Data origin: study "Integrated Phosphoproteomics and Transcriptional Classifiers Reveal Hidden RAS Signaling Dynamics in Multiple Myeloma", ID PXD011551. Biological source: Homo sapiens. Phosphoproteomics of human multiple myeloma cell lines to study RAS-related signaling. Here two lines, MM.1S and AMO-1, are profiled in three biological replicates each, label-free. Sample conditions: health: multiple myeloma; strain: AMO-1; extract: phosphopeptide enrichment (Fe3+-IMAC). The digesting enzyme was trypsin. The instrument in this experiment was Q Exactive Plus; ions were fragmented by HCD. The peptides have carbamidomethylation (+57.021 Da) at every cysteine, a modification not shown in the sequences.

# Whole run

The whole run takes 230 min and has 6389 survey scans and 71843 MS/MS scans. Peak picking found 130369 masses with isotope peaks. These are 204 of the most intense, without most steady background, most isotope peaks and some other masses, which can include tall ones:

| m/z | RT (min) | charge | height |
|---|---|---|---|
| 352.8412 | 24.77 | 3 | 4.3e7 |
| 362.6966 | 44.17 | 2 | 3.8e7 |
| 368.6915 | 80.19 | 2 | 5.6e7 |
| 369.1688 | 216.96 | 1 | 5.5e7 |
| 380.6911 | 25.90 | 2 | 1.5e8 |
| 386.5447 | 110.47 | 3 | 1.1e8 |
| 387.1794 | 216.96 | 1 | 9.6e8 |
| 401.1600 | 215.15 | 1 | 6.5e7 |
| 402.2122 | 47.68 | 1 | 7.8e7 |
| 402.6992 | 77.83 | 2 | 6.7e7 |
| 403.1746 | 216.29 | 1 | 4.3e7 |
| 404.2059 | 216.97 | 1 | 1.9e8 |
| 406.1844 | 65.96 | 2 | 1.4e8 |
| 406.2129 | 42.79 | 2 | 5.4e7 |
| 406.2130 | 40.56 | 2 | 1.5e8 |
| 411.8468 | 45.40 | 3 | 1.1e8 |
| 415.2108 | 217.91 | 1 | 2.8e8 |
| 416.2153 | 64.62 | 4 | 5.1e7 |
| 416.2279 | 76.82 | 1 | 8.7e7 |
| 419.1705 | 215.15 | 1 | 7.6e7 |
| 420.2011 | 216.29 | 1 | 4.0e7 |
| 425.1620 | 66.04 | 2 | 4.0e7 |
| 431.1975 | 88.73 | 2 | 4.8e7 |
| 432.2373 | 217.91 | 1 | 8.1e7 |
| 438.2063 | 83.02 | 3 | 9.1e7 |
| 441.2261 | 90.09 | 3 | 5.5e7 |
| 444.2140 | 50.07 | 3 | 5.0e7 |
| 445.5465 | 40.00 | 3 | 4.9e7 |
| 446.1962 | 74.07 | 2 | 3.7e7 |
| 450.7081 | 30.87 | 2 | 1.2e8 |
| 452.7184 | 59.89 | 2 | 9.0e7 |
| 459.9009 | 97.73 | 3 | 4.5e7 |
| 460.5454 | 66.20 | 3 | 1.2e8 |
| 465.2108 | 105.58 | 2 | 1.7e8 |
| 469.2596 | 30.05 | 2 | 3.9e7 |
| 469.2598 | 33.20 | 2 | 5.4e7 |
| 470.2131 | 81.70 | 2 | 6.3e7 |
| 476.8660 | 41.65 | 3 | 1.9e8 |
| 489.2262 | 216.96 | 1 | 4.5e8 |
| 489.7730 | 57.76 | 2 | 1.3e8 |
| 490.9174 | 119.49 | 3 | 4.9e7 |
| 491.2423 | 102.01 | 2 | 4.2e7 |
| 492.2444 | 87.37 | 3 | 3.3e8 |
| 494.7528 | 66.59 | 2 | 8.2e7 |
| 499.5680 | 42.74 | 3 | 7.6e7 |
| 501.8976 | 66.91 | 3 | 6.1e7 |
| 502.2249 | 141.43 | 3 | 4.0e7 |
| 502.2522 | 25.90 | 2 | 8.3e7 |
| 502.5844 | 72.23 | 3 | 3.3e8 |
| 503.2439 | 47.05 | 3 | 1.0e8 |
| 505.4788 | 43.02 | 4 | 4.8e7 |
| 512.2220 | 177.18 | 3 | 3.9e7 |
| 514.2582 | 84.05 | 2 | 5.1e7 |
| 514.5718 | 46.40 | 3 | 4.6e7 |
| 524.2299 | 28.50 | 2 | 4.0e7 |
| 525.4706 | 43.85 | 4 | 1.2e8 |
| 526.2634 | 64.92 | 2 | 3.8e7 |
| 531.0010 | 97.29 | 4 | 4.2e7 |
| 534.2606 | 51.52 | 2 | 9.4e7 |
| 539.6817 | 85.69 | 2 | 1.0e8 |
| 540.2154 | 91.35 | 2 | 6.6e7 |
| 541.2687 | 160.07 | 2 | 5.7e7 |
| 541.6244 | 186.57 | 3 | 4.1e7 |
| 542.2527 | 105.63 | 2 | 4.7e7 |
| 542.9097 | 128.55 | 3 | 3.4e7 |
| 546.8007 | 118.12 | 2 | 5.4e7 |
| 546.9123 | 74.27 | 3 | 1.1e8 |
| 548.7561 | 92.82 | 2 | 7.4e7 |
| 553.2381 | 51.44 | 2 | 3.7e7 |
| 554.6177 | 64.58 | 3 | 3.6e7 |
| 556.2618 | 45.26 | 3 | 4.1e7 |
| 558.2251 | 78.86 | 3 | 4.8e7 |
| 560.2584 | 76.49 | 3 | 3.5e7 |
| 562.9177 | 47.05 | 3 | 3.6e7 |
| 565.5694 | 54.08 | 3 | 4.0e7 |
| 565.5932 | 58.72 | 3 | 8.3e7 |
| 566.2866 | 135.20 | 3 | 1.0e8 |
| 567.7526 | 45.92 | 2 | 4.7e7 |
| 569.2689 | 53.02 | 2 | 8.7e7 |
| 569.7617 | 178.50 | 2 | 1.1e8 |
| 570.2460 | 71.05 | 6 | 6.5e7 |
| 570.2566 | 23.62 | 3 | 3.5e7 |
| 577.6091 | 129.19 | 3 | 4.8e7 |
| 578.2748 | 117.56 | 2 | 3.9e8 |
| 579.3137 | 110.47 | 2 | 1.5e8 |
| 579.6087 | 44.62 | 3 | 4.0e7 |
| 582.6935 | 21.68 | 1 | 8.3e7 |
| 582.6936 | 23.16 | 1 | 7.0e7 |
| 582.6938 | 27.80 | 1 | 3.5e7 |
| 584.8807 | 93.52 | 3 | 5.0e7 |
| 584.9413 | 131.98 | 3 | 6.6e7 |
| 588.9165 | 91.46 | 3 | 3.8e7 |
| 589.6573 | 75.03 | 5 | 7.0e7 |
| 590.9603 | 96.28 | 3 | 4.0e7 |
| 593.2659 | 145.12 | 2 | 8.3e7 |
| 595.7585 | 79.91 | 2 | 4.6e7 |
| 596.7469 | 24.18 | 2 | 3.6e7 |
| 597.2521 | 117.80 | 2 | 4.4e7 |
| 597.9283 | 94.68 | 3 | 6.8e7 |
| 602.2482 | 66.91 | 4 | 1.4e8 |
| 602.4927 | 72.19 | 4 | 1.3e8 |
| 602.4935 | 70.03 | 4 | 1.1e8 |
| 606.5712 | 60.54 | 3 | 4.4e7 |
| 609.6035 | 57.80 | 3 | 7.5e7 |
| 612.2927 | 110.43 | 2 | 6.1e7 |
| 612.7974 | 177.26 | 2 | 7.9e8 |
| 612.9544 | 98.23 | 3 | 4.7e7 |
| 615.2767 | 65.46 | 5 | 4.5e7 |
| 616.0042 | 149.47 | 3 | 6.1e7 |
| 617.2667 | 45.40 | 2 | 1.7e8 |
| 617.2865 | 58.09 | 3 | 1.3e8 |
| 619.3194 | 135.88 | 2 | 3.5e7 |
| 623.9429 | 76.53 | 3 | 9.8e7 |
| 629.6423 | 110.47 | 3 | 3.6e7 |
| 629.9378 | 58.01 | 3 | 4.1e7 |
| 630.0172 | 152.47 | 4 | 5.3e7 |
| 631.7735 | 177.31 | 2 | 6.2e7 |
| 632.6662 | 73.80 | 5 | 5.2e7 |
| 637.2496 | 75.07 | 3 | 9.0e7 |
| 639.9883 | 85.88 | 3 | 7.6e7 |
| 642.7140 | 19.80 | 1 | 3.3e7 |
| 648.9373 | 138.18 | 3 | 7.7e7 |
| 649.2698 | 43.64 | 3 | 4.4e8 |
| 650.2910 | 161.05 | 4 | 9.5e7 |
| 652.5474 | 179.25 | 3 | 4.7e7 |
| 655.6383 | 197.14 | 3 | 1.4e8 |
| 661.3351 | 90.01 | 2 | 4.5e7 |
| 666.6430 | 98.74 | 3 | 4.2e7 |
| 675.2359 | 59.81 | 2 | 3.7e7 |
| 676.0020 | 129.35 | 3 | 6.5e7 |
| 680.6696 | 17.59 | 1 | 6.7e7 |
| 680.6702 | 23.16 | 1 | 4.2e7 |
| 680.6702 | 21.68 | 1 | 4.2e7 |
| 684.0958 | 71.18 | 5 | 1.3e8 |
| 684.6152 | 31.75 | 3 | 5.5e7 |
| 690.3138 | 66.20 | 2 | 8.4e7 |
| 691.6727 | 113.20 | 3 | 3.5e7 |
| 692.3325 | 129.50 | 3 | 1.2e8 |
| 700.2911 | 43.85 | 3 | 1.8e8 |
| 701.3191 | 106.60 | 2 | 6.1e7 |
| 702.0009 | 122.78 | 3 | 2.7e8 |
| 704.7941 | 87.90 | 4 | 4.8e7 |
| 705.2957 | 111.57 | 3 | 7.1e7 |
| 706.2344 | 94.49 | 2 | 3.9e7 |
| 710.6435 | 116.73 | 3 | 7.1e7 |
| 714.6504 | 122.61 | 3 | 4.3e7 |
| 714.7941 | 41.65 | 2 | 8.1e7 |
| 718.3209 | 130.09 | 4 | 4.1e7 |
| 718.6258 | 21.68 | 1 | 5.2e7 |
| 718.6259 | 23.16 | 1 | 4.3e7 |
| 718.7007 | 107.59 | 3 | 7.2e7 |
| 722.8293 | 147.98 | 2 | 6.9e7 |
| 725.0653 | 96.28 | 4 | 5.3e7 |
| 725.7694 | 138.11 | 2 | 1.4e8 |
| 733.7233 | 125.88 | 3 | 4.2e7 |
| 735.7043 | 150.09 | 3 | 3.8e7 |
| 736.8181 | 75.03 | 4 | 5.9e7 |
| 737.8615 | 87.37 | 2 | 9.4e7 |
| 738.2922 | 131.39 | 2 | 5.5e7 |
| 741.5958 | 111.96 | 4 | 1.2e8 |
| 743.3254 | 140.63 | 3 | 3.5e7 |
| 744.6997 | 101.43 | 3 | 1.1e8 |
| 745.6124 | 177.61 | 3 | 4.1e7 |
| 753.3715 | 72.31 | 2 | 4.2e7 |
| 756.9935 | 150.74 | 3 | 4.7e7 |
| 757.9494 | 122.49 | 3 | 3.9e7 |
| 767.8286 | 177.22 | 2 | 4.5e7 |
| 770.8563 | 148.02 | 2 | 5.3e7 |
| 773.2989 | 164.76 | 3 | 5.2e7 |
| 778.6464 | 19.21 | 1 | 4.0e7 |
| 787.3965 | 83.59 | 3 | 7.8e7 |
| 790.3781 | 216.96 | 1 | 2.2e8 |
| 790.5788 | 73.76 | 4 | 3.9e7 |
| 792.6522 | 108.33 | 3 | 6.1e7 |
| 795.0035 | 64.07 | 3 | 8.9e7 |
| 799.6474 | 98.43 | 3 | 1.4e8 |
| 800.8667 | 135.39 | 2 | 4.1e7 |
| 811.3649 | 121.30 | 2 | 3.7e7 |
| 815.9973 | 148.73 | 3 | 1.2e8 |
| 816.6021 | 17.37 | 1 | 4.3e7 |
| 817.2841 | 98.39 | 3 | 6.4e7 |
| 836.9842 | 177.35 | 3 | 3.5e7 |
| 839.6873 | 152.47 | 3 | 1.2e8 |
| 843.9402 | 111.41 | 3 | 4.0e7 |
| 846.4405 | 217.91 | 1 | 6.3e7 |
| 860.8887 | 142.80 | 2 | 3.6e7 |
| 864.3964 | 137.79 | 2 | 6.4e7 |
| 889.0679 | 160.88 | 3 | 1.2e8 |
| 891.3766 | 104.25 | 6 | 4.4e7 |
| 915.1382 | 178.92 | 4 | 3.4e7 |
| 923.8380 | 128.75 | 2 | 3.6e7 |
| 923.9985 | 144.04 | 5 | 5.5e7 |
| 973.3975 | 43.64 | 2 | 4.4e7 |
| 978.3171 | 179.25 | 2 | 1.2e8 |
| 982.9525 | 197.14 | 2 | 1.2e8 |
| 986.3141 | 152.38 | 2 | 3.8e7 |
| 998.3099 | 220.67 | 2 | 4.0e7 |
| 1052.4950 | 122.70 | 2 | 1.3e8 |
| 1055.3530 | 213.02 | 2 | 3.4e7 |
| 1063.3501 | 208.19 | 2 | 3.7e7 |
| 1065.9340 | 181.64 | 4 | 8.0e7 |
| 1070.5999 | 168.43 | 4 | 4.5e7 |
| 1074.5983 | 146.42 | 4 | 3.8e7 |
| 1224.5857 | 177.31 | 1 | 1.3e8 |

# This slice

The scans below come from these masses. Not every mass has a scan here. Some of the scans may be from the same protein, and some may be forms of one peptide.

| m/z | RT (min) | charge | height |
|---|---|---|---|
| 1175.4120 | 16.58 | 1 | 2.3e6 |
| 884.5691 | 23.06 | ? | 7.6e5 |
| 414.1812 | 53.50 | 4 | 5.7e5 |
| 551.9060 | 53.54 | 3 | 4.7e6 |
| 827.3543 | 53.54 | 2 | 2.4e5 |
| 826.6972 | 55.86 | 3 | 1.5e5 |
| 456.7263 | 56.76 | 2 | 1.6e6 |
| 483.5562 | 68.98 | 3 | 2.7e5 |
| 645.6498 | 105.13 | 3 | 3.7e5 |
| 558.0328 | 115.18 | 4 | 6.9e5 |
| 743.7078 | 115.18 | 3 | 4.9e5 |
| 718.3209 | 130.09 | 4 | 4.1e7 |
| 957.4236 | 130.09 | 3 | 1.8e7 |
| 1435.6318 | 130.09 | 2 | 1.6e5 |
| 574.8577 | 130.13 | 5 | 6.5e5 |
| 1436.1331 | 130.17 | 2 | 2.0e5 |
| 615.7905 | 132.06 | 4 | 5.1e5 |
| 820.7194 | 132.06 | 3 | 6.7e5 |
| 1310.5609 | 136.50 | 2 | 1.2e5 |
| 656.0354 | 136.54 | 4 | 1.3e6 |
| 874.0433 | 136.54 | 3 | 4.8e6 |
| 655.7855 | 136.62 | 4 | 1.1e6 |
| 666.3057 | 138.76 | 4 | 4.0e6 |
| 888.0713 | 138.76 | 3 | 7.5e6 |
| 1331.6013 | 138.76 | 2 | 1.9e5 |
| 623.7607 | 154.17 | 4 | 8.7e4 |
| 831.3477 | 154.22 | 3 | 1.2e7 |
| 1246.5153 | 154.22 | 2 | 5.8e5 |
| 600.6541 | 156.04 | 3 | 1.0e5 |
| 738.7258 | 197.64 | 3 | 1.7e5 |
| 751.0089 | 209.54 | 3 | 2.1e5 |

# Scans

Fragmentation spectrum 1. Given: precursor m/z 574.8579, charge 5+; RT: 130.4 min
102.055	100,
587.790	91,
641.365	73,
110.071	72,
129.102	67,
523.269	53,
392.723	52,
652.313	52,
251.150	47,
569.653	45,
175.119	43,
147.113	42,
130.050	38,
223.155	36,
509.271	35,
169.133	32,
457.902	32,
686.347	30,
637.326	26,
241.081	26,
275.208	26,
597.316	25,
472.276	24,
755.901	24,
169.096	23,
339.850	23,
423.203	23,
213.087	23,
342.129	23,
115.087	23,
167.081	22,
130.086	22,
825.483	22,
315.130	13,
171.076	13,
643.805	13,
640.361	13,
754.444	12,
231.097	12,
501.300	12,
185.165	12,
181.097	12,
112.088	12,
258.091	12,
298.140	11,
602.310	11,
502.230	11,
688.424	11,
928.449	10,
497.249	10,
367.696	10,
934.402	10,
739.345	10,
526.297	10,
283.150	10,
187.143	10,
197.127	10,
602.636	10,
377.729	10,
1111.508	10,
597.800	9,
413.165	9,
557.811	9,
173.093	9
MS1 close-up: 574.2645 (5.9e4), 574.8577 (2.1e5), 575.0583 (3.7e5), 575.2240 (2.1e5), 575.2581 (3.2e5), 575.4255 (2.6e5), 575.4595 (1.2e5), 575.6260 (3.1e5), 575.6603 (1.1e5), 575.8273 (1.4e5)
Top candidate: HIKEEPLS(+79.97)EEEPCTSTAIAS(+79.97)PEKK
Match probability: 99%
Protein: Nucleolar protein 58 (NOP58, Q9Y2X3)
Annotated peaks: 102.06 -> immonium E; 587.79 -> b_10-H3PO4²⁺; 641.37 -> y_6-H3PO4; 110.07 -> immonium H; 129.10 -> y_1-H2O; 523.27 -> b_9-H3PO4²⁺; 652.31 -> b_11-H3PO4²⁺; 251.15 -> b_2; 147.11 -> y_1; 223.16 -> a_2; 686.35 -> y_13-H3PO4²⁺; 637.33 -> b_5; 275.21 -> y_2; 130.09 -> y_1-NH3; 825.48 -> y_8-H3PO4; 754.44 -> y_7-H3PO4; 501.30 -> y_4; 258.09 -> int. PC; 367.70 -> b_6²⁺; 739.35 -> y_6; 377.73 -> y_7-H3PO4²⁺; 597.80 -> y_11-H2O²⁺; 557.81 -> y_11-H3PO4²⁺; 173.09 -> int. TA

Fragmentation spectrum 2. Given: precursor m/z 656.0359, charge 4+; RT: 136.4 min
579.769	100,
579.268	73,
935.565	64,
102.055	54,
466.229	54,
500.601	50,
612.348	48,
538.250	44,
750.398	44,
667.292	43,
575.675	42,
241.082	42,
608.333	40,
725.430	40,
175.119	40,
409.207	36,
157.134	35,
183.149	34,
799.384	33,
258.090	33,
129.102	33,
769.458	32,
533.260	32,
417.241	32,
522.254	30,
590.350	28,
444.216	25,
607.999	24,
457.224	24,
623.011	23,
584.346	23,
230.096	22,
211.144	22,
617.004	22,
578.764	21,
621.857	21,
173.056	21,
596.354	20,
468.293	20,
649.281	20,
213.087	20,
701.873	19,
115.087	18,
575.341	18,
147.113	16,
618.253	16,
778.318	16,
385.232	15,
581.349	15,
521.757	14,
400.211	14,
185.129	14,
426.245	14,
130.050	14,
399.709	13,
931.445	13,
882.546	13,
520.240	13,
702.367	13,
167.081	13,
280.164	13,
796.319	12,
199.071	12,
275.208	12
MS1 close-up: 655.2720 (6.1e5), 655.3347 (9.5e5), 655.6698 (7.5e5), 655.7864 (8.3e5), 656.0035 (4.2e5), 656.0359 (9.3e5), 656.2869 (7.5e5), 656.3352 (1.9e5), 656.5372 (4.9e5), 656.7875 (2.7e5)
Top candidate: EEPLS(+79.97)EEEPCTSTAIAS(+79.97)PEKKK with an M+1 precursor
Match probability: 90%
Protein: Nucleolar protein 58 (NOP58, Q9Y2X3)
Annotated peaks: 102.06 -> a_1; 538.25 -> b_5-H3PO4; 750.40 -> y_14-H3PO4²⁺; 667.29 -> b_6-H3PO4; 241.08 -> b_2-H2O; 799.38 -> y_14²⁺; 129.10 -> y_1-H2O; 769.46 -> y_7-H3PO4; 533.26 -> y_14³⁺; 621.86 -> y_12-H3PO4²⁺; 701.87 -> y_13-H3PO4²⁺; 147.11 -> y_1; 618.25 -> int. PCTSTA; 385.23 -> y_7-H3PO4²⁺; 882.55 -> y_8-H3PO4; 275.21 -> y_2

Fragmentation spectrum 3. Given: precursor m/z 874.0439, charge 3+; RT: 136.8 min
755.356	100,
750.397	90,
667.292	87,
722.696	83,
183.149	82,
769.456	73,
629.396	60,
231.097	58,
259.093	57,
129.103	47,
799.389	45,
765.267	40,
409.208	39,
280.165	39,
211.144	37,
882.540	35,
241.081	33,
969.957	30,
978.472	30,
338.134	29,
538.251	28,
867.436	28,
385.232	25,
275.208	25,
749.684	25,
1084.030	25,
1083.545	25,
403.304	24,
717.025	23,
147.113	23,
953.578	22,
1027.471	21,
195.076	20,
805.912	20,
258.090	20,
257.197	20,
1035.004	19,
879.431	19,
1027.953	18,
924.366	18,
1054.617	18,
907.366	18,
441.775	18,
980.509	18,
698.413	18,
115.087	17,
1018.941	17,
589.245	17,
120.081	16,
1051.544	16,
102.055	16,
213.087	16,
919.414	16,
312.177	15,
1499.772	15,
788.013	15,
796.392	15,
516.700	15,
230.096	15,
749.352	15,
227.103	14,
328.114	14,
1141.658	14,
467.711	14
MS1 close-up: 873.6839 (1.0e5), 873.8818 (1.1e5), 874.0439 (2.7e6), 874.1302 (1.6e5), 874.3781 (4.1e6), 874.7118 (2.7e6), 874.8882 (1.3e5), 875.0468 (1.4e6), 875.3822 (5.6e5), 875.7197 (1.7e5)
Top candidate: EEPLS(+79.97)EEEPCTSTAIAS(+79.97)PEKKK
Match probability: 99%
Protein: Nucleolar protein 58 (NOP58, Q9Y2X3)
Annotated peaks: 750.40 -> y_14-H3PO4²⁺; 667.29 -> b_6-H3PO4; 183.15 -> int. PL-CO; 769.46 -> y_7-H3PO4; 629.40 -> y_5; 231.10 -> a_2; 259.09 -> b_2; 129.10 -> y_1-H2O; 799.39 -> y_14²⁺; 765.27 -> b_6; 211.14 -> int. PL; 882.54 -> y_8-H3PO4; 241.08 -> b_2-H2O; 338.13 -> b_3-H2O; 538.25 -> b_5-H3PO4; 867.44 -> y_7; 385.23 -> y_7-H3PO4²⁺; 275.21 -> y_2; 403.30 -> y_3; 147.11 -> y_1; 953.58 -> y_9-H3PO4; 1027.47 -> y_18-H3PO4²⁺; 258.09 -> int. PC; 257.20 -> y_2-H2O; 879.43 -> y_16-H3PO4²⁺; 1054.62 -> y_10-H3PO4; 441.78 -> y_8-H3PO4²⁺; 980.51 -> y_8; 698.41 -> y_6-H3PO4; 1051.54 -> y_9; 102.06 -> a_1; 919.41 -> y_16-H2O²⁺; 1499.77 -> y_14-H3PO4; 788.01 -> y_20³⁺; 796.39 -> y_6; 230.10 -> int. PC-CO; 227.10 -> int. EP; 1141.66 -> y_11-H3PO4

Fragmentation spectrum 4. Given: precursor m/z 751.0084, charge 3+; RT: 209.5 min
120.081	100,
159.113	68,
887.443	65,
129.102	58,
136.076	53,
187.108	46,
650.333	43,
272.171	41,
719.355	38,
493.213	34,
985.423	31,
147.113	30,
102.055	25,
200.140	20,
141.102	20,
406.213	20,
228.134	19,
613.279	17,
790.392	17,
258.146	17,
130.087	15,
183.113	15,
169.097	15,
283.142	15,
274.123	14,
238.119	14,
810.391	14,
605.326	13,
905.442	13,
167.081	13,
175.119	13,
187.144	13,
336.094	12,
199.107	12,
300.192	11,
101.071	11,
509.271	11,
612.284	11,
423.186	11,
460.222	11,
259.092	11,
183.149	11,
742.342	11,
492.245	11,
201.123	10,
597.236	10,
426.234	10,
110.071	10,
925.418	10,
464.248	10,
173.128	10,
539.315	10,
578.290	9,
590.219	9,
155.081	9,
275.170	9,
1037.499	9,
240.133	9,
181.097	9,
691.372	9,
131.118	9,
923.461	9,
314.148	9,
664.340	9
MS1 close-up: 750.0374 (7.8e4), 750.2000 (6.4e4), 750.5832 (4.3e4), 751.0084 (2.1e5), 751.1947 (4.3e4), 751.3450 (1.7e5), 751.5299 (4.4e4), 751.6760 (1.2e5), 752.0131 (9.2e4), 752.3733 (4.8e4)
Top candidate: SVLCST(+79.97)PTINIPAS(+79.97)PFMQK
Match probability: 45%
Next best: SVLCS(+79.97)TPTINIPAS(+79.97)PFMQK - 20%; SVLCSTPT(+79.97)INIPAS(+79.97)PFMQK - 20%
Protein: Lymphokine-activated killer T-cell-originated protein kinase (PBK, Q96KB5)
Annotated peaks for the leading candidate: 120.08 -> immonium F; 159.11 -> a_2; 887.44 -> y_8-H3PO4; 129.10 -> y_1-H2O; 187.11 -> b_2; 650.33 -> y_5; 719.36 -> y_6-H3PO4; 493.21 -> y_8²⁺; 985.42 -> y_8; 147.11 -> y_1; 200.14 -> int. IN-CO; 406.21 -> y_3; 228.13 -> int. IN; 790.39 -> y_7-H3PO4; 258.15 -> y_2-NH3; 130.09 -> y_1-NH3; 169.10 -> b_2-H2O; 274.12 -> int. LC; 336.09 -> int. PAS(+79.97); 199.11 -> int. PT; 300.19 -> b_3; 101.07 -> immonium Q; 460.22 -> b_4; 426.23 -> int. PTIN; 539.32 -> int. PTINI; 275.17 -> y_2; 181.10 -> int. PT-H2O

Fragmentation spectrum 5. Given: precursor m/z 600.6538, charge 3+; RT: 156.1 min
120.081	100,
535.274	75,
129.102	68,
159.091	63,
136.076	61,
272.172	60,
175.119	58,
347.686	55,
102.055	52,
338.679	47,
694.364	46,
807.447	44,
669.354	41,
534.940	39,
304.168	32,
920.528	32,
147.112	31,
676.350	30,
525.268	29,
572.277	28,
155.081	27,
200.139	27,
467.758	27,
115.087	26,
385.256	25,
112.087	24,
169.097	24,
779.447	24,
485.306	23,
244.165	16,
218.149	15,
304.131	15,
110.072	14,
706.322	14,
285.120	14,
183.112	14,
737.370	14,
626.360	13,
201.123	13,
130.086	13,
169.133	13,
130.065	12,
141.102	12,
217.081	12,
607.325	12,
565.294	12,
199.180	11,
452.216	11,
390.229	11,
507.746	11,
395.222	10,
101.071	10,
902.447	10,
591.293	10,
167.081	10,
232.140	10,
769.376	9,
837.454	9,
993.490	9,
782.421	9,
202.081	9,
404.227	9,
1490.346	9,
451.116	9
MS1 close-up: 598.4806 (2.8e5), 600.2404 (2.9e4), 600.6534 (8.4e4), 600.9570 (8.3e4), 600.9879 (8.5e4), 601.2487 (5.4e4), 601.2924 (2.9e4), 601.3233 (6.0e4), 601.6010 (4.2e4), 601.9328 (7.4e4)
Top candidate: RIHAESLLLDS(+79.97)PAVAK
Match probability: 99%
Protein: Oxysterol-binding protein-related protein 3 (OSBPL3, Q9H4L5)
Annotated peaks: 129.10 -> y_1-H2O; 347.69 -> b_6²⁺; 102.06 -> immonium E; 338.68 -> b_6-H2O²⁺; 694.36 -> b_6; 807.45 -> b_7; 669.35 -> y_7-H3PO4; 304.17 -> b_5²⁺; 920.53 -> b_8; 147.11 -> y_1; 676.35 -> b_6-H2O; 200.14 -> y_2-H2O; 112.09 -> immonium R-NH3; 779.45 -> a_7; 485.31 -> y_5; 218.15 -> y_2; 110.07 -> immonium H; 201.12 -> y_2-NH3; 130.09 -> y_1-NH3; 607.33 -> b_5; 390.23 -> b_3-NH3; 395.22 -> b_7-H2O²⁺; 993.49 -> y_9; 404.23 -> b_7²⁺

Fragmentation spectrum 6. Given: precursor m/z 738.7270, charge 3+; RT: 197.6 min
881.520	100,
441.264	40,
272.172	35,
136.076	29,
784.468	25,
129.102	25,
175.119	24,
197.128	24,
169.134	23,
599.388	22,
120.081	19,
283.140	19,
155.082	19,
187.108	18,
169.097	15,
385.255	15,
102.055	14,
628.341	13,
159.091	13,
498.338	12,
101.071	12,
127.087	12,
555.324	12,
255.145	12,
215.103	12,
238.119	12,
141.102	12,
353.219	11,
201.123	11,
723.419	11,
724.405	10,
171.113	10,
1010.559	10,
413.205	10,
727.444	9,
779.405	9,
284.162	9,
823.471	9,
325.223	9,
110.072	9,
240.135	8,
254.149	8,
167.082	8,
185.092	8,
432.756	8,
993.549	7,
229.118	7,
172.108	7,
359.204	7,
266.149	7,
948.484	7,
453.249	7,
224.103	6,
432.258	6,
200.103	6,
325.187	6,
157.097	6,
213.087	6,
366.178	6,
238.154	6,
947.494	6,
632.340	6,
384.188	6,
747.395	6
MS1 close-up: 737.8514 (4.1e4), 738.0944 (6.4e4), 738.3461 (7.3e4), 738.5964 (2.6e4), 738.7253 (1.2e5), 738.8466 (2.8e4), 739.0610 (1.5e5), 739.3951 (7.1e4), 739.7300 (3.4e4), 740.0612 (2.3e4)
Top candidate: LGAQTPVGVS(+79.97)TLEPGQTLLPR
Match probability: 50%
Next best: LGAQTPVGVST(+79.97)LEPGQTLLPR - 40%; LGAQT(+79.97)PVGVSTLEPGQTLLPR - 5%
Protein: FERM, ARHGEF and pleckstrin domain-containing protein 2 (FARP2, O94887)
Annotated peaks for the leading candidate: 881.52 -> y_8; 441.26 -> y_8²⁺; 272.17 -> y_2; 784.47 -> y_7; 129.10 -> int. VG-CO; 175.12 -> y_1; 197.13 -> int. PV; 169.13 -> int. PV-CO; 599.39 -> y_5; 283.14 -> int. PGQ; 155.08 -> int. PG; 385.26 -> y_3; 102.06 -> immonium E; 498.34 -> y_4; 101.07 -> immonium Q; 127.09 -> int. PG-CO; 255.15 -> y_2-NH3; 353.22 -> int. PVGV; 724.41 -> b_8; 171.11 -> b_2; 1010.56 -> y_9; 727.44 -> y_6; 823.47 -> b_9; 254.15 -> int. PVG; 172.11 -> int. AQ-CO; 453.25 -> b_5-H2O; 432.26 -> y_8-H2O²⁺; 200.10 -> int. AQ; 157.10 -> int. VG; 384.19 -> int. PGQT

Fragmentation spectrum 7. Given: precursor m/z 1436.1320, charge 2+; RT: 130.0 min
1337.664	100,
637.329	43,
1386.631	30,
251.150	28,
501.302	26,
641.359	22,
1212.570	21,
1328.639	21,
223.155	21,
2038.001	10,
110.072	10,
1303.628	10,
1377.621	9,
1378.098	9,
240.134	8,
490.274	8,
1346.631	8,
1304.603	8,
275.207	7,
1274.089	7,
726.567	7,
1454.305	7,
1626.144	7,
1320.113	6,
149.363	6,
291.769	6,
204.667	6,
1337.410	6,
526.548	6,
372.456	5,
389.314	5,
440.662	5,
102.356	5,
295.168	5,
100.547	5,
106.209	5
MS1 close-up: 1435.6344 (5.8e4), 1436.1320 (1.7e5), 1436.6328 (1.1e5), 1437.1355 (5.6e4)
Top candidate: HIKEEPLSEEEPCTS(+79.97)TAIAS(+79.97)PEKK with an M+1 precursor
Match probability: 20%
Next best: HIKEEPLS(+79.97)EEEPCTSTAIAS(+79.97)PEKK with an M+1 precursor - 15%; HIKEEPLSEEEPCT(+79.97)STAIAS(+79.97)PEKK with an M+1 precursor - 10%; HIKEEPLSEEEPCTST(+79.97)AIAS(+79.97)PEKK with an M+1 precursor - 10%
Protein: Nucleolar protein 58 (NOP58, Q9Y2X3), if the peptide is right
Annotated peaks for the leading candidate: 637.33 -> b_5; 1386.63 -> p-H3PO4²⁺; 251.15 -> b_2; 501.30 -> y_4; 641.36 -> y_6-H3PO4; 223.16 -> a_2; 110.07 -> immonium H; 1303.63 -> b_11-H2O; 490.27 -> b_4-H2O; 1304.60 -> b_11-NH3; 275.21 -> y_2

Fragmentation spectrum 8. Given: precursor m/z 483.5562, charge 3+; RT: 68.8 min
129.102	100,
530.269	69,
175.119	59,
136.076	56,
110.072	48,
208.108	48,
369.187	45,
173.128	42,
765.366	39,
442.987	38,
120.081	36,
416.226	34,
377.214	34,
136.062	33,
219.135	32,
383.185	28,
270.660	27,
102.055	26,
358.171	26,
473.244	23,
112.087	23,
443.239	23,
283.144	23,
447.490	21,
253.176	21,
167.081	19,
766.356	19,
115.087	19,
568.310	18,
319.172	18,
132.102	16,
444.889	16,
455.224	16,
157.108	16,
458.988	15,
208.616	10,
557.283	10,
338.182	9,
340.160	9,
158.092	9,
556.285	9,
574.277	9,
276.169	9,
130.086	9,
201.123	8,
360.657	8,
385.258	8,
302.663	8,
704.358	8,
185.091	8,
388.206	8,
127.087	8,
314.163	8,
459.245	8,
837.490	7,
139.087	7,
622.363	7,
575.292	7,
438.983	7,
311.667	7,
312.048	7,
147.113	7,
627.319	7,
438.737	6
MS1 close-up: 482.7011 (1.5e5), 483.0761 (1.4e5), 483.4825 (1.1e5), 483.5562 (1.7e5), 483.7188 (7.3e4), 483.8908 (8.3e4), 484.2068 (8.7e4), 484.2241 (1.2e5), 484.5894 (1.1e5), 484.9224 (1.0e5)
Top candidate: GGKDPLSS(+79.97)PGGPGSR
Match probability: 65%
Next best: GGKDPLS(+79.97)SPGGPGSR - 30%
Protein: Echinoderm microtubule-associated protein-like 3 (EML3, Q32P44)
Annotated peaks for the leading candidate: 530.27 -> y_6; 175.12 -> y_1; 416.23 -> y_4; 358.17 -> b_4; 473.24 -> y_5; 112.09 -> immonium R-NH3; 568.31 -> b_6; 319.17 -> y_3; 455.22 -> b_5; 157.11 -> y_1-H2O; 208.62 -> y_4²⁺; 340.16 -> b_4-H2O; 158.09 -> y_1-NH3; 314.16 -> y_7²⁺; 627.32 -> y_7

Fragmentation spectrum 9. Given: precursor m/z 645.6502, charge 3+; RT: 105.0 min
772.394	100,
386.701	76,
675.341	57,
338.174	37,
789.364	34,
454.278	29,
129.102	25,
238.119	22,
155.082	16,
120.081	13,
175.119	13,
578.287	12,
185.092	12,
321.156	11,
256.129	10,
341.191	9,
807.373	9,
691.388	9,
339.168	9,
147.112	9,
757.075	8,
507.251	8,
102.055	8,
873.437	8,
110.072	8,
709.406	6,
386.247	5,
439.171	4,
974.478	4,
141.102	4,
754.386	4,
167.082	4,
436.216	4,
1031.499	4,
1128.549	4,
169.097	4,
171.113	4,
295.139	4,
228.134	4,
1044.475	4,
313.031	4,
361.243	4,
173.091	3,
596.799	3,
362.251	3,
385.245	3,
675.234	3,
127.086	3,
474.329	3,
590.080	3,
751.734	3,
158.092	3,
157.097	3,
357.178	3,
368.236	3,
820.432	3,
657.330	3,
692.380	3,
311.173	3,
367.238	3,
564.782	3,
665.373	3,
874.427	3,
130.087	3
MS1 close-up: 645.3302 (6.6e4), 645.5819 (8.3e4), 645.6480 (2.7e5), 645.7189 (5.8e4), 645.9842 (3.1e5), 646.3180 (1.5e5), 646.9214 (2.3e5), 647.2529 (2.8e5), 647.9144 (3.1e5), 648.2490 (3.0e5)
Top candidate: TRT(+79.97)LPGTPGTTPPAASSSR
Match probability: 55%
Next best: T(+79.97)RTLPGTPGTTPPAASSSR - 40%
Protein: Dystrophia myotonica WD repeat-containing protein (DMWD, Q09019)
Annotated peaks for the leading candidate: 772.39 -> y_8; 386.70 -> y_8²⁺; 675.34 -> y_7; 338.17 -> y_7²⁺; 789.36 -> b_7-H2O; 454.28 -> b_4-H3PO4; 238.12 -> int. PGT-H2O; 155.08 -> int. PG; 175.12 -> y_1; 578.29 -> y_6; 256.13 -> int. PGT; 341.19 -> b_3-H3PO4; 807.37 -> b_7; 507.25 -> y_5; 873.44 -> y_9; 709.41 -> b_7-H3PO4; 439.17 -> b_3; 974.48 -> y_10; 141.10 -> int. PA-CO; 754.39 -> y_8-H2O; 436.22 -> y_4; 1031.50 -> y_11; 1128.55 -> y_12; 169.10 -> int. PA; 1044.48 -> b_10-H2O; 127.09 -> int. PG-CO; 158.09 -> y_1-NH3; 357.18 -> int. TPGT; 657.33 -> y_7-H2O; 564.78 -> y_12²⁺

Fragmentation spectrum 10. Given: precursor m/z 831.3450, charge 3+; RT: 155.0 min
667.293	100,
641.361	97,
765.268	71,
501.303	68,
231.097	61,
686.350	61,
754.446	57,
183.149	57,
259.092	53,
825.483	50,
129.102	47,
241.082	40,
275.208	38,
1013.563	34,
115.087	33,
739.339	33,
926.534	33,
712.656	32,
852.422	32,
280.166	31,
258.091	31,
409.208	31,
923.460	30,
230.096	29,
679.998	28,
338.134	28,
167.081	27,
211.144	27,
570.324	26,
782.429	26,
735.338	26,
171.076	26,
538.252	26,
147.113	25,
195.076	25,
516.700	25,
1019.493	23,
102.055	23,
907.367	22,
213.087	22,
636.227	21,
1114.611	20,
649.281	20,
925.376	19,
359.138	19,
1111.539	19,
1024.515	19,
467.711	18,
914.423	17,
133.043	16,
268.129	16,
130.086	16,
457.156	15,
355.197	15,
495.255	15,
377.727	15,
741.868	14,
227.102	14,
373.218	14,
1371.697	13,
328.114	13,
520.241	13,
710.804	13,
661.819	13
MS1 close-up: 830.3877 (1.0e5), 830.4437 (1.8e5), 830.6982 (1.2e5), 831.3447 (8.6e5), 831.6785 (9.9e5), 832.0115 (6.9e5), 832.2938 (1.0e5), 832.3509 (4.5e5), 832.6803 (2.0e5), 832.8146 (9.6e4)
Against scan 3, this peptide measures about 128.10 Da lighter. The peaks in common include that scan's b_2, b_6, y_1 and y_2. Shifted by that mass, divided by the ion's charge: scan 3's y_5 to 501.30 (y_4 here), y_7 to 739.34 (y_6 here), y_8 to 852.42 (y_7 here), y_9 to 923.46 (y_8 here), y_14²⁺ to 735.34 (y_13²⁺ here).
Top candidate: EEPLS(+79.97)EEEPCTSTAIAS(+79.97)PEKK
Match probability: 99%
Protein: Nucleolar protein 58 (NOP58, Q9Y2X3)
Annotated peaks: 667.29 -> b_6-H3PO4; 641.36 -> y_6-H3PO4; 765.27 -> b_6; 501.30 -> y_4; 231.10 -> a_2; 686.35 -> y_13-H3PO4²⁺; 754.45 -> y_7-H3PO4; 183.15 -> int. PL-CO; 259.09 -> b_2; 825.48 -> y_8-H3PO4; 129.10 -> y_1-H2O; 241.08 -> b_2-H2O; 275.21 -> y_2; 1013.56 -> y_10-H3PO4; 739.34 -> y_6; 926.53 -> y_9-H3PO4; 852.42 -> y_7; 258.09 -> int. PC; 923.46 -> y_8; 230.10 -> int. PC-CO; 338.13 -> b_3-H2O; 211.14 -> int. PL; 570.32 -> y_5-H3PO4; 735.34 -> y_13²⁺; 538.25 -> b_5-H3PO4; 147.11 -> y_1; 102.06 -> a_1; 636.23 -> b_5; 1114.61 -> y_11-H3PO4; 925.38 -> b_8-H3PO4; 359.14 -> int. PCT; 1111.54 -> y_10; 1024.52 -> y_9; 133.04 -> immonium C(cam); 130.09 -> y_1-NH3; 355.20 -> int. PEK; 377.73 -> y_7-H3PO4²⁺; 227.10 -> int. EP; 1371.70 -> y_13-H3PO4

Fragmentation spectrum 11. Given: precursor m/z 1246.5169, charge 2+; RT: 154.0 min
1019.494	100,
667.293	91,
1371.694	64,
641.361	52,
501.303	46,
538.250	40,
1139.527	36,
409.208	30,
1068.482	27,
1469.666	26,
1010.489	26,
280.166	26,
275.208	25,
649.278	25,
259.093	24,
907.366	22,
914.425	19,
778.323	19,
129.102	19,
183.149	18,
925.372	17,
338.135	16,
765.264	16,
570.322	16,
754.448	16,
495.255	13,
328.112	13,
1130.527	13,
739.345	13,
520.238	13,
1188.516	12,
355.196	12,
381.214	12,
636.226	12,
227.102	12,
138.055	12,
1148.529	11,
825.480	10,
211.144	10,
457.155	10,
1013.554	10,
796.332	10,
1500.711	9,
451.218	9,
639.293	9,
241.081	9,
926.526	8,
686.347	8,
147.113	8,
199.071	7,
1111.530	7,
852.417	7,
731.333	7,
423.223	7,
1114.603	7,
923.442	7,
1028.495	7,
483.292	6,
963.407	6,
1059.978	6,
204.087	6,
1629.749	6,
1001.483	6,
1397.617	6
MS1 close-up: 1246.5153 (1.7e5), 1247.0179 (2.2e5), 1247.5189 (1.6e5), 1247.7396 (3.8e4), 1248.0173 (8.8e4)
The same neutral mass as scan 10, in a different charge state. Recurring here: scan 10's b_6, y_1, y_2, y_4, y_6, y_7, y_8 and y_10.
Top candidate: EEPLS(+79.97)EEEPCTSTAIAS(+79.97)PEKK
Match probability: 99%
Protein: Nucleolar protein 58 (NOP58, Q9Y2X3)
Annotated peaks: 667.29 -> b_6-H3PO4; 1371.69 -> y_13-H3PO4; 641.36 -> y_6-H3PO4; 501.30 -> y_4; 538.25 -> b_5-H3PO4; 1068.48 -> y_19-H3PO4²⁺; 1469.67 -> y_13; 275.21 -> y_2; 259.09 -> b_2; 129.10 -> y_1-H2O; 183.15 -> int. PL-CO; 925.37 -> b_8-H3PO4; 338.14 -> b_3-H2O; 765.26 -> b_6; 570.32 -> y_5-H3PO4; 754.45 -> y_7-H3PO4; 739.35 -> y_6; 355.20 -> int. PEK; 636.23 -> b_5; 227.10 -> int. EP; 825.48 -> y_8-H3PO4; 211.14 -> int. PL; 1013.55 -> y_10-H3PO4; 796.33 -> b_7-H3PO4; 1500.71 -> y_14-H3PO4; 451.22 -> b_4-H2O; 241.08 -> b_2-H2O; 926.53 -> y_9-H3PO4; 686.35 -> y_13-H3PO4²⁺; 147.11 -> y_1; 1111.53 -> y_10; 852.42 -> y_7; 1114.60 -> y_11-H3PO4; 923.44 -> y_8; 483.29 -> y_4-H2O; 963.41 -> y_17-H3PO4²⁺; 1629.75 -> y_15-H3PO4

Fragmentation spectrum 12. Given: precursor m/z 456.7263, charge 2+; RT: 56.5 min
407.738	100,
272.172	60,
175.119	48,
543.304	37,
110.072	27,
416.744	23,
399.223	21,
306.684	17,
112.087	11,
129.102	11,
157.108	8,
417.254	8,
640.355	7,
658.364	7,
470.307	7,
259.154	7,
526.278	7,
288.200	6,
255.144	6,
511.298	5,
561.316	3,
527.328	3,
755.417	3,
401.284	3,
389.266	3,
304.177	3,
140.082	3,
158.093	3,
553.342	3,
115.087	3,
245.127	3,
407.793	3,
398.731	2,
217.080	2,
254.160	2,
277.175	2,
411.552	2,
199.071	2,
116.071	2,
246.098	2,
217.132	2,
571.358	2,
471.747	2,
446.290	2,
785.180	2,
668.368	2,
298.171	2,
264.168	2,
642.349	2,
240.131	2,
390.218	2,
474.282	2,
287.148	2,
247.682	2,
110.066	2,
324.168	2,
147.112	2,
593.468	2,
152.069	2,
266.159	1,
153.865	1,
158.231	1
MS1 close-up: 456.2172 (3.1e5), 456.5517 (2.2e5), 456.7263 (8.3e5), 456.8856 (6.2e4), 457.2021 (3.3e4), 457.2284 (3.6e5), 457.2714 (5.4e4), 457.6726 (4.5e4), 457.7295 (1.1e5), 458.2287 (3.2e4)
Top candidate: RFIGS(+79.97)PR
Match probability: 99%
Protein: Ribosomal protein S6 kinase beta-1 (RPS6KB1, P23443)
Annotated peaks: 407.74 -> p-H3PO4²⁺; 272.17 -> y_2; 175.12 -> y_1; 543.30 -> b_5-H3PO4; 112.09 -> immonium R-NH3; 157.11 -> y_1-H2O; 640.36 -> b_6-H3PO4; 658.36 -> y_6-H3PO4; 255.14 -> y_2-NH3; 511.30 -> y_5-H3PO4; 389.27 -> a_3; 304.18 -> b_2; 158.09 -> y_1-NH3; 254.16 -> y_2-H2O; 446.29 -> a_4; 474.28 -> b_4; 287.15 -> b_2-NH3

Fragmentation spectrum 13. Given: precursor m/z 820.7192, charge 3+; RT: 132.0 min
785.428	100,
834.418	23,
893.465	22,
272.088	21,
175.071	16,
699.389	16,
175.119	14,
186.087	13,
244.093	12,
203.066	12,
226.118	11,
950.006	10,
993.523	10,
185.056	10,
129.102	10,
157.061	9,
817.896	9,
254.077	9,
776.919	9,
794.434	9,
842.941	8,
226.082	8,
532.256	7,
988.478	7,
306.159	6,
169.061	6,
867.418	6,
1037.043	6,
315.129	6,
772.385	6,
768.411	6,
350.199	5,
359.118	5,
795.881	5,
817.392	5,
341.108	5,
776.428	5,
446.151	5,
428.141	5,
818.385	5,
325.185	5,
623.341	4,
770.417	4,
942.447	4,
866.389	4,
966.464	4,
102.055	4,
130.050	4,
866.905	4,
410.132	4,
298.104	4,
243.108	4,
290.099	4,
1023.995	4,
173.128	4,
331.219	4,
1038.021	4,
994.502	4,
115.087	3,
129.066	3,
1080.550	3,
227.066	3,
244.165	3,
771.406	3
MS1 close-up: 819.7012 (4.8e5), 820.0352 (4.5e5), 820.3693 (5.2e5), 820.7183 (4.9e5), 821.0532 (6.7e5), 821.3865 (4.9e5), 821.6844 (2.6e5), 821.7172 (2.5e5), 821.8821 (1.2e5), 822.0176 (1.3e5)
Top candidate: DSSSSLTDPQVSYVKS(+79.97)PAAERR
Match probability: 98%
Protein: FERM, ARHGEF and pleckstrin domain-containing protein 2 (FARP2, O94887)
Annotated peaks: 785.43 -> y_14-H3PO4²⁺; 834.42 -> y_14²⁺; 893.47 -> y_16-H3PO4²⁺; 272.09 -> b_3-H2O; 175.07 -> a_2; 699.39 -> y_6; 175.12 -> y_1; 203.07 -> b_2; 226.12 -> int. PQ; 950.01 -> y_17-H3PO4²⁺; 993.52 -> y_18-H3PO4²⁺; 185.06 -> b_2-H2O; 842.94 -> y_15-H3PO4²⁺; 1037.04 -> y_19-H3PO4²⁺; 768.41 -> y_7-H3PO4; 350.20 -> y_6²⁺; 359.12 -> b_4-H2O; 446.15 -> b_5-H2O; 325.19 -> int. PQV; 623.34 -> y_11-H3PO4²⁺; 942.45 -> y_16²⁺; 866.39 -> y_7; 102.06 -> immonium E; 290.10 -> b_3; 331.22 -> y_2; 1080.55 -> y_20-H3PO4²⁺

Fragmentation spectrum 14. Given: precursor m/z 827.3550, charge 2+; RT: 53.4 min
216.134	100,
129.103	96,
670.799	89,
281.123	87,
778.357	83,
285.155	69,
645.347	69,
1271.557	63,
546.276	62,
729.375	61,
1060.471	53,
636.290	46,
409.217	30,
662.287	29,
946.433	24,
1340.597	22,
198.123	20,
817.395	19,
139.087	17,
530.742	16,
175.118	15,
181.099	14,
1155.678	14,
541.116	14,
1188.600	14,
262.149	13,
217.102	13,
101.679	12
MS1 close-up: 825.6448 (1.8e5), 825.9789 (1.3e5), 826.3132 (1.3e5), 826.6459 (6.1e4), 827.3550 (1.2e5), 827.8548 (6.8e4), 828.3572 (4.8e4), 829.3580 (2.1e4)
Top candidate: SKS(+79.97)PNNEGDVHFSR
Match probability: 99%
Protein: Zinc finger and BTB domain-containing protein 38 (ZBTB38, Q8NAP3)
Annotated peaks: 216.13 -> b_2; 670.80 -> y_12-H3PO4²⁺; 778.36 -> p-H3PO4²⁺; 285.16 -> b_3-H3PO4; 645.35 -> y_5; 1271.56 -> y_11; 546.28 -> y_4; 1060.47 -> y_9; 636.29 -> y_11²⁺; 409.22 -> y_3; 946.43 -> y_8; 1340.60 -> y_12-H3PO4; 198.12 -> b_2-H2O; 817.40 -> y_7; 530.74 -> y_9²⁺; 175.12 -> y_1; 262.15 -> y_2

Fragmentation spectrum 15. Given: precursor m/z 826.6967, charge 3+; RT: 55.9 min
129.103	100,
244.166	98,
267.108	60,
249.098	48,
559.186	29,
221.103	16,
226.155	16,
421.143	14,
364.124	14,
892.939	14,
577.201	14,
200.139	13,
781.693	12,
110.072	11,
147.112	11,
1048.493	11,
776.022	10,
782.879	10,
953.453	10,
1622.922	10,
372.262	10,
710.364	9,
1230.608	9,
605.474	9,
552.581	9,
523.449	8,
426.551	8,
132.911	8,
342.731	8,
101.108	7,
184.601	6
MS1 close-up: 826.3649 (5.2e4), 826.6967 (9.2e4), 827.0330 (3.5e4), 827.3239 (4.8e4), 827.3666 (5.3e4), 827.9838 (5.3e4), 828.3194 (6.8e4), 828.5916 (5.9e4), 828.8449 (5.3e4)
Top candidate: EHDGSS(+79.97)PGNTGKENCEALAAKPK with an M+1 precursor
Match probability: 75%
Next best: EHDGS(+79.97)SPGNTGKENCEALAAKPK with an M+1 precursor - 15%
Protein: Zinc finger and BTB domain-containing protein 38 (ZBTB38, Q8NAP3)
Annotated peaks for the leading candidate: 129.10 -> y_1-H2O; 244.17 -> y_2; 267.11 -> b_2; 249.10 -> b_2-H2O; 226.16 -> y_2-H2O; 421.14 -> b_4-H2O; 364.12 -> b_3-H2O; 892.94 -> y_17²⁺; 200.14 -> int. AK; 110.07 -> immonium H; 147.11 -> y_1; 1048.49 -> y_20²⁺; 372.26 -> y_3; 1230.61 -> y_11; 101.11 -> immonium K

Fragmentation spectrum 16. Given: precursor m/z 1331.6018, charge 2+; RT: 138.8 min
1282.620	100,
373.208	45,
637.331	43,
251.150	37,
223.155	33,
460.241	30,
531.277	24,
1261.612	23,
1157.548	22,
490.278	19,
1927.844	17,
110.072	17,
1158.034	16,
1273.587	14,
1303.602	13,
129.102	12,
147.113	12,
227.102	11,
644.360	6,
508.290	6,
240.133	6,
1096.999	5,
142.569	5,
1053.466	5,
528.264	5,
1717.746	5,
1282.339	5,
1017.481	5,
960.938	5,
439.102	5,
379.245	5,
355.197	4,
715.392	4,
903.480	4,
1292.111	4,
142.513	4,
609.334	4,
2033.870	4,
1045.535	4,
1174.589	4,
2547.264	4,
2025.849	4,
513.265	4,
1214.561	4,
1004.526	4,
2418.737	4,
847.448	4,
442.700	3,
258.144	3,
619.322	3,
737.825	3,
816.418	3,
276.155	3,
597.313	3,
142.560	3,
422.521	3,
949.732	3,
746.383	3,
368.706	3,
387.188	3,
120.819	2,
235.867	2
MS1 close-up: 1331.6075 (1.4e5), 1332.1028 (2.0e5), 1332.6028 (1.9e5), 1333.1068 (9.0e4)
Relative to scan 1, the neutral mass is about 208.06 Da lighter. Shared peaks include that scan's b_2, b_5 and y_1. Moved by the same mass: scan 1's y_6 to 531.28 (y_5 here).
Top candidate: HIKEEPLS(+79.97)EEEPCTSTAIASPEK
Match probability: 99%
Protein: Nucleolar protein 58 (NOP58, Q9Y2X3)
Annotated peaks: 1282.62 -> p-H3PO4²⁺; 373.21 -> y_3; 637.33 -> b_5; 251.15 -> b_2; 223.16 -> a_2; 460.24 -> y_4; 531.28 -> y_5; 1261.61 -> y_12; 1157.55 -> y_21-H3PO4²⁺; 490.28 -> b_4-H2O; 110.07 -> immonium H; 129.10 -> y_1-H2O; 147.11 -> y_1; 227.10 -> int. EP; 644.36 -> y_6; 508.29 -> b_4; 1717.75 -> y_16-H3PO4; 1017.48 -> b_18-H3PO4²⁺; 960.94 -> b_17-H3PO4²⁺; 379.25 -> b_3; 355.20 -> y_3-H2O; 715.39 -> y_7; 903.48 -> y_9; 609.33 -> a_5; 1045.54 -> b_9-H3PO4; 513.27 -> y_5-H2O; 1004.53 -> y_10; 258.14 -> y_2-H2O; 619.32 -> b_5-H2O; 276.16 -> y_2; 387.19 -> int. KEE

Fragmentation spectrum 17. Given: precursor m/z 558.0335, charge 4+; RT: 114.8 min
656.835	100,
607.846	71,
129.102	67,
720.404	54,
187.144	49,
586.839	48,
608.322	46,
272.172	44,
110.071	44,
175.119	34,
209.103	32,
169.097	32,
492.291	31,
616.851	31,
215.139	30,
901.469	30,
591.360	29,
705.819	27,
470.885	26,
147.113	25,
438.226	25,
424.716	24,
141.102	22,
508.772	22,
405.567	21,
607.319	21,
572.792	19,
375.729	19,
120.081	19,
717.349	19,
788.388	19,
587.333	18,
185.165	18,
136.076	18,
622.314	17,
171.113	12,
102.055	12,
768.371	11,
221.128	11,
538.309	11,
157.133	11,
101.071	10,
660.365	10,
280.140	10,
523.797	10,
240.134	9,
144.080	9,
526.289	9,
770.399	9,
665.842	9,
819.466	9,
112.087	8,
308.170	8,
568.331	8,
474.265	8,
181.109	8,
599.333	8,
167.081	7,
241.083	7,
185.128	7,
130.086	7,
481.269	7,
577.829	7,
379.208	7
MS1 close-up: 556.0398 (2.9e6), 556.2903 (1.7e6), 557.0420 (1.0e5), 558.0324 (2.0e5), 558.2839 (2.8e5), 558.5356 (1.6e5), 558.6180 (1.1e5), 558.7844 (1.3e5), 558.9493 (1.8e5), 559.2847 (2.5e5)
Top candidate: IVAHAVEVPAVQS(+79.97)PRRS(+79.97)PR
Match probability: 99%
Protein: Sororin (CDCA5, Q96FF9)
Annotated peaks: 656.84 -> y_11-H3PO4²⁺; 607.85 -> b_12²⁺; 720.40 -> b_7; 272.17 -> y_2; 110.07 -> immonium H; 175.12 -> y_1; 492.29 -> b_5; 591.36 -> b_6; 705.82 -> y_11²⁺; 470.89 -> y_11³⁺; 424.72 -> y_6²⁺; 572.79 -> y_9-H3PO4²⁺; 375.73 -> y_6-H3PO4²⁺; 185.17 -> a_2; 102.06 -> immonium E; 101.07 -> immonium Q; 280.14 -> int. AHA; 819.47 -> b_8; 112.09 -> immonium R-NH3; 308.17 -> int. VAH; 599.33 -> b_12-NH3²⁺; 379.21 -> int. VAHA

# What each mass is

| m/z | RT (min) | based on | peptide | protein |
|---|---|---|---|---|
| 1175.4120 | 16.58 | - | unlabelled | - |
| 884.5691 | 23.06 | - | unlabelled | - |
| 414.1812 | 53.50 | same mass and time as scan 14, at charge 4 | SKS(+79.97)PNNEGDVHFSR | ZBTB38 |
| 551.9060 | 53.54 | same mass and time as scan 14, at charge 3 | SKS(+79.97)PNNEGDVHFSR | ZBTB38 |
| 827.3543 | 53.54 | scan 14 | SKS(+79.97)PNNEGDVHFSR | ZBTB38 |
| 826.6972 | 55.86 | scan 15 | EHDGSS(+79.97)PGNTGKENCEALAAKPK with an M+1 precursor (site uncertain) | ZBTB38 |
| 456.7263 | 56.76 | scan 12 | RFIGS(+79.97)PR | RPS6KB1 |
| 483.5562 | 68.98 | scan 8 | GGKDPLSS(+79.97)PGGPGSR (site uncertain) | EML3 |
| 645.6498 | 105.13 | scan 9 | TRT(+79.97)LPGTPGTTPPAASSSR (site uncertain) | DMWD |
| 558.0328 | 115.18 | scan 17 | IVAHAVEVPAVQS(+79.97)PRRS(+79.97)PR | CDCA5 |
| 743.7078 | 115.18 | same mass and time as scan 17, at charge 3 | IVAHAVEVPAVQS(+79.97)PRRS(+79.97)PR | CDCA5 |
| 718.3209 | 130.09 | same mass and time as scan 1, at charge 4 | HIKEEPLS(+79.97)EEEPCTSTAIAS(+79.97)PEKK | NOP58 |
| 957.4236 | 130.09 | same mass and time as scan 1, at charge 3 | HIKEEPLS(+79.97)EEEPCTSTAIAS(+79.97)PEKK | NOP58 |
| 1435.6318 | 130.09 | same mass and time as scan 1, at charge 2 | HIKEEPLS(+79.97)EEEPCTSTAIAS(+79.97)PEKK | NOP58 |
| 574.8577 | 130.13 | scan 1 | HIKEEPLS(+79.97)EEEPCTSTAIAS(+79.97)PEKK | NOP58 |
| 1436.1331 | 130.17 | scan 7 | HIKEEPLSEEEPCTS(+79.97)TAIAS(+79.97)PEKK with an M+1 precursor (only a guess) | NOP58, if the peptide is right |
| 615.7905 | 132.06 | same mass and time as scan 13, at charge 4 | DSSSSLTDPQVSYVKS(+79.97)PAAERR | FARP2 |
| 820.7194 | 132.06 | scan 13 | DSSSSLTDPQVSYVKS(+79.97)PAAERR | FARP2 |
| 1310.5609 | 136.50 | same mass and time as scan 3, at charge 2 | EEPLS(+79.97)EEEPCTSTAIAS(+79.97)PEKKK | NOP58 |
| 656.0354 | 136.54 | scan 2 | EEPLS(+79.97)EEEPCTSTAIAS(+79.97)PEKKK with an M+1 precursor | NOP58 |
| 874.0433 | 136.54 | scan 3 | EEPLS(+79.97)EEEPCTSTAIAS(+79.97)PEKKK | NOP58 |
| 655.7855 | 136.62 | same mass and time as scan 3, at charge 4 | EEPLS(+79.97)EEEPCTSTAIAS(+79.97)PEKKK | NOP58 |
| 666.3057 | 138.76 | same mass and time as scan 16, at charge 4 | HIKEEPLS(+79.97)EEEPCTSTAIASPEK | NOP58 |
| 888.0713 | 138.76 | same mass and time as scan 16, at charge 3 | HIKEEPLS(+79.97)EEEPCTSTAIASPEK | NOP58 |
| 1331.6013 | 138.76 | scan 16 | HIKEEPLS(+79.97)EEEPCTSTAIASPEK | NOP58 |
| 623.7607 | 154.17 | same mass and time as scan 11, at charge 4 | EEPLS(+79.97)EEEPCTSTAIAS(+79.97)PEKK | NOP58 |
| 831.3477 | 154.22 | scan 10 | EEPLS(+79.97)EEEPCTSTAIAS(+79.97)PEKK | NOP58 |
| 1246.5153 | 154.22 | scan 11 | EEPLS(+79.97)EEEPCTSTAIAS(+79.97)PEKK | NOP58 |
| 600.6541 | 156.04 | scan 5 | RIHAESLLLDS(+79.97)PAVAK | OSBPL3 |
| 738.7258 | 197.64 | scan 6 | LGAQTPVGVS(+79.97)TLEPGQTLLPR (site uncertain) | FARP2 |
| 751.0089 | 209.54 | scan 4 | SVLCST(+79.97)PTINIPAS(+79.97)PFMQK (site uncertain) | PBK |

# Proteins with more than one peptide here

- Scans 1, 2, 3, 10, 11 and 16: 4 peptides of Nucleolar protein 58 (NOP58, Q9Y2X3). These scans cover residues 495-519 of its 529 residues. Scan 7 may belong here too.
- Scans 6 and 13: 2 peptides of FERM, ARHGEF and pleckstrin domain-containing protein 2 (FARP2, O94887). These scans cover residues 18-38 and 424-445 of its 1054 residues.
- Scans 14 and 15: 2 peptides of Zinc finger and BTB domain-containing protein 38 (ZBTB38, Q8NAP3). These scans cover residues 239-261 and 307-320 of its 1195 residues.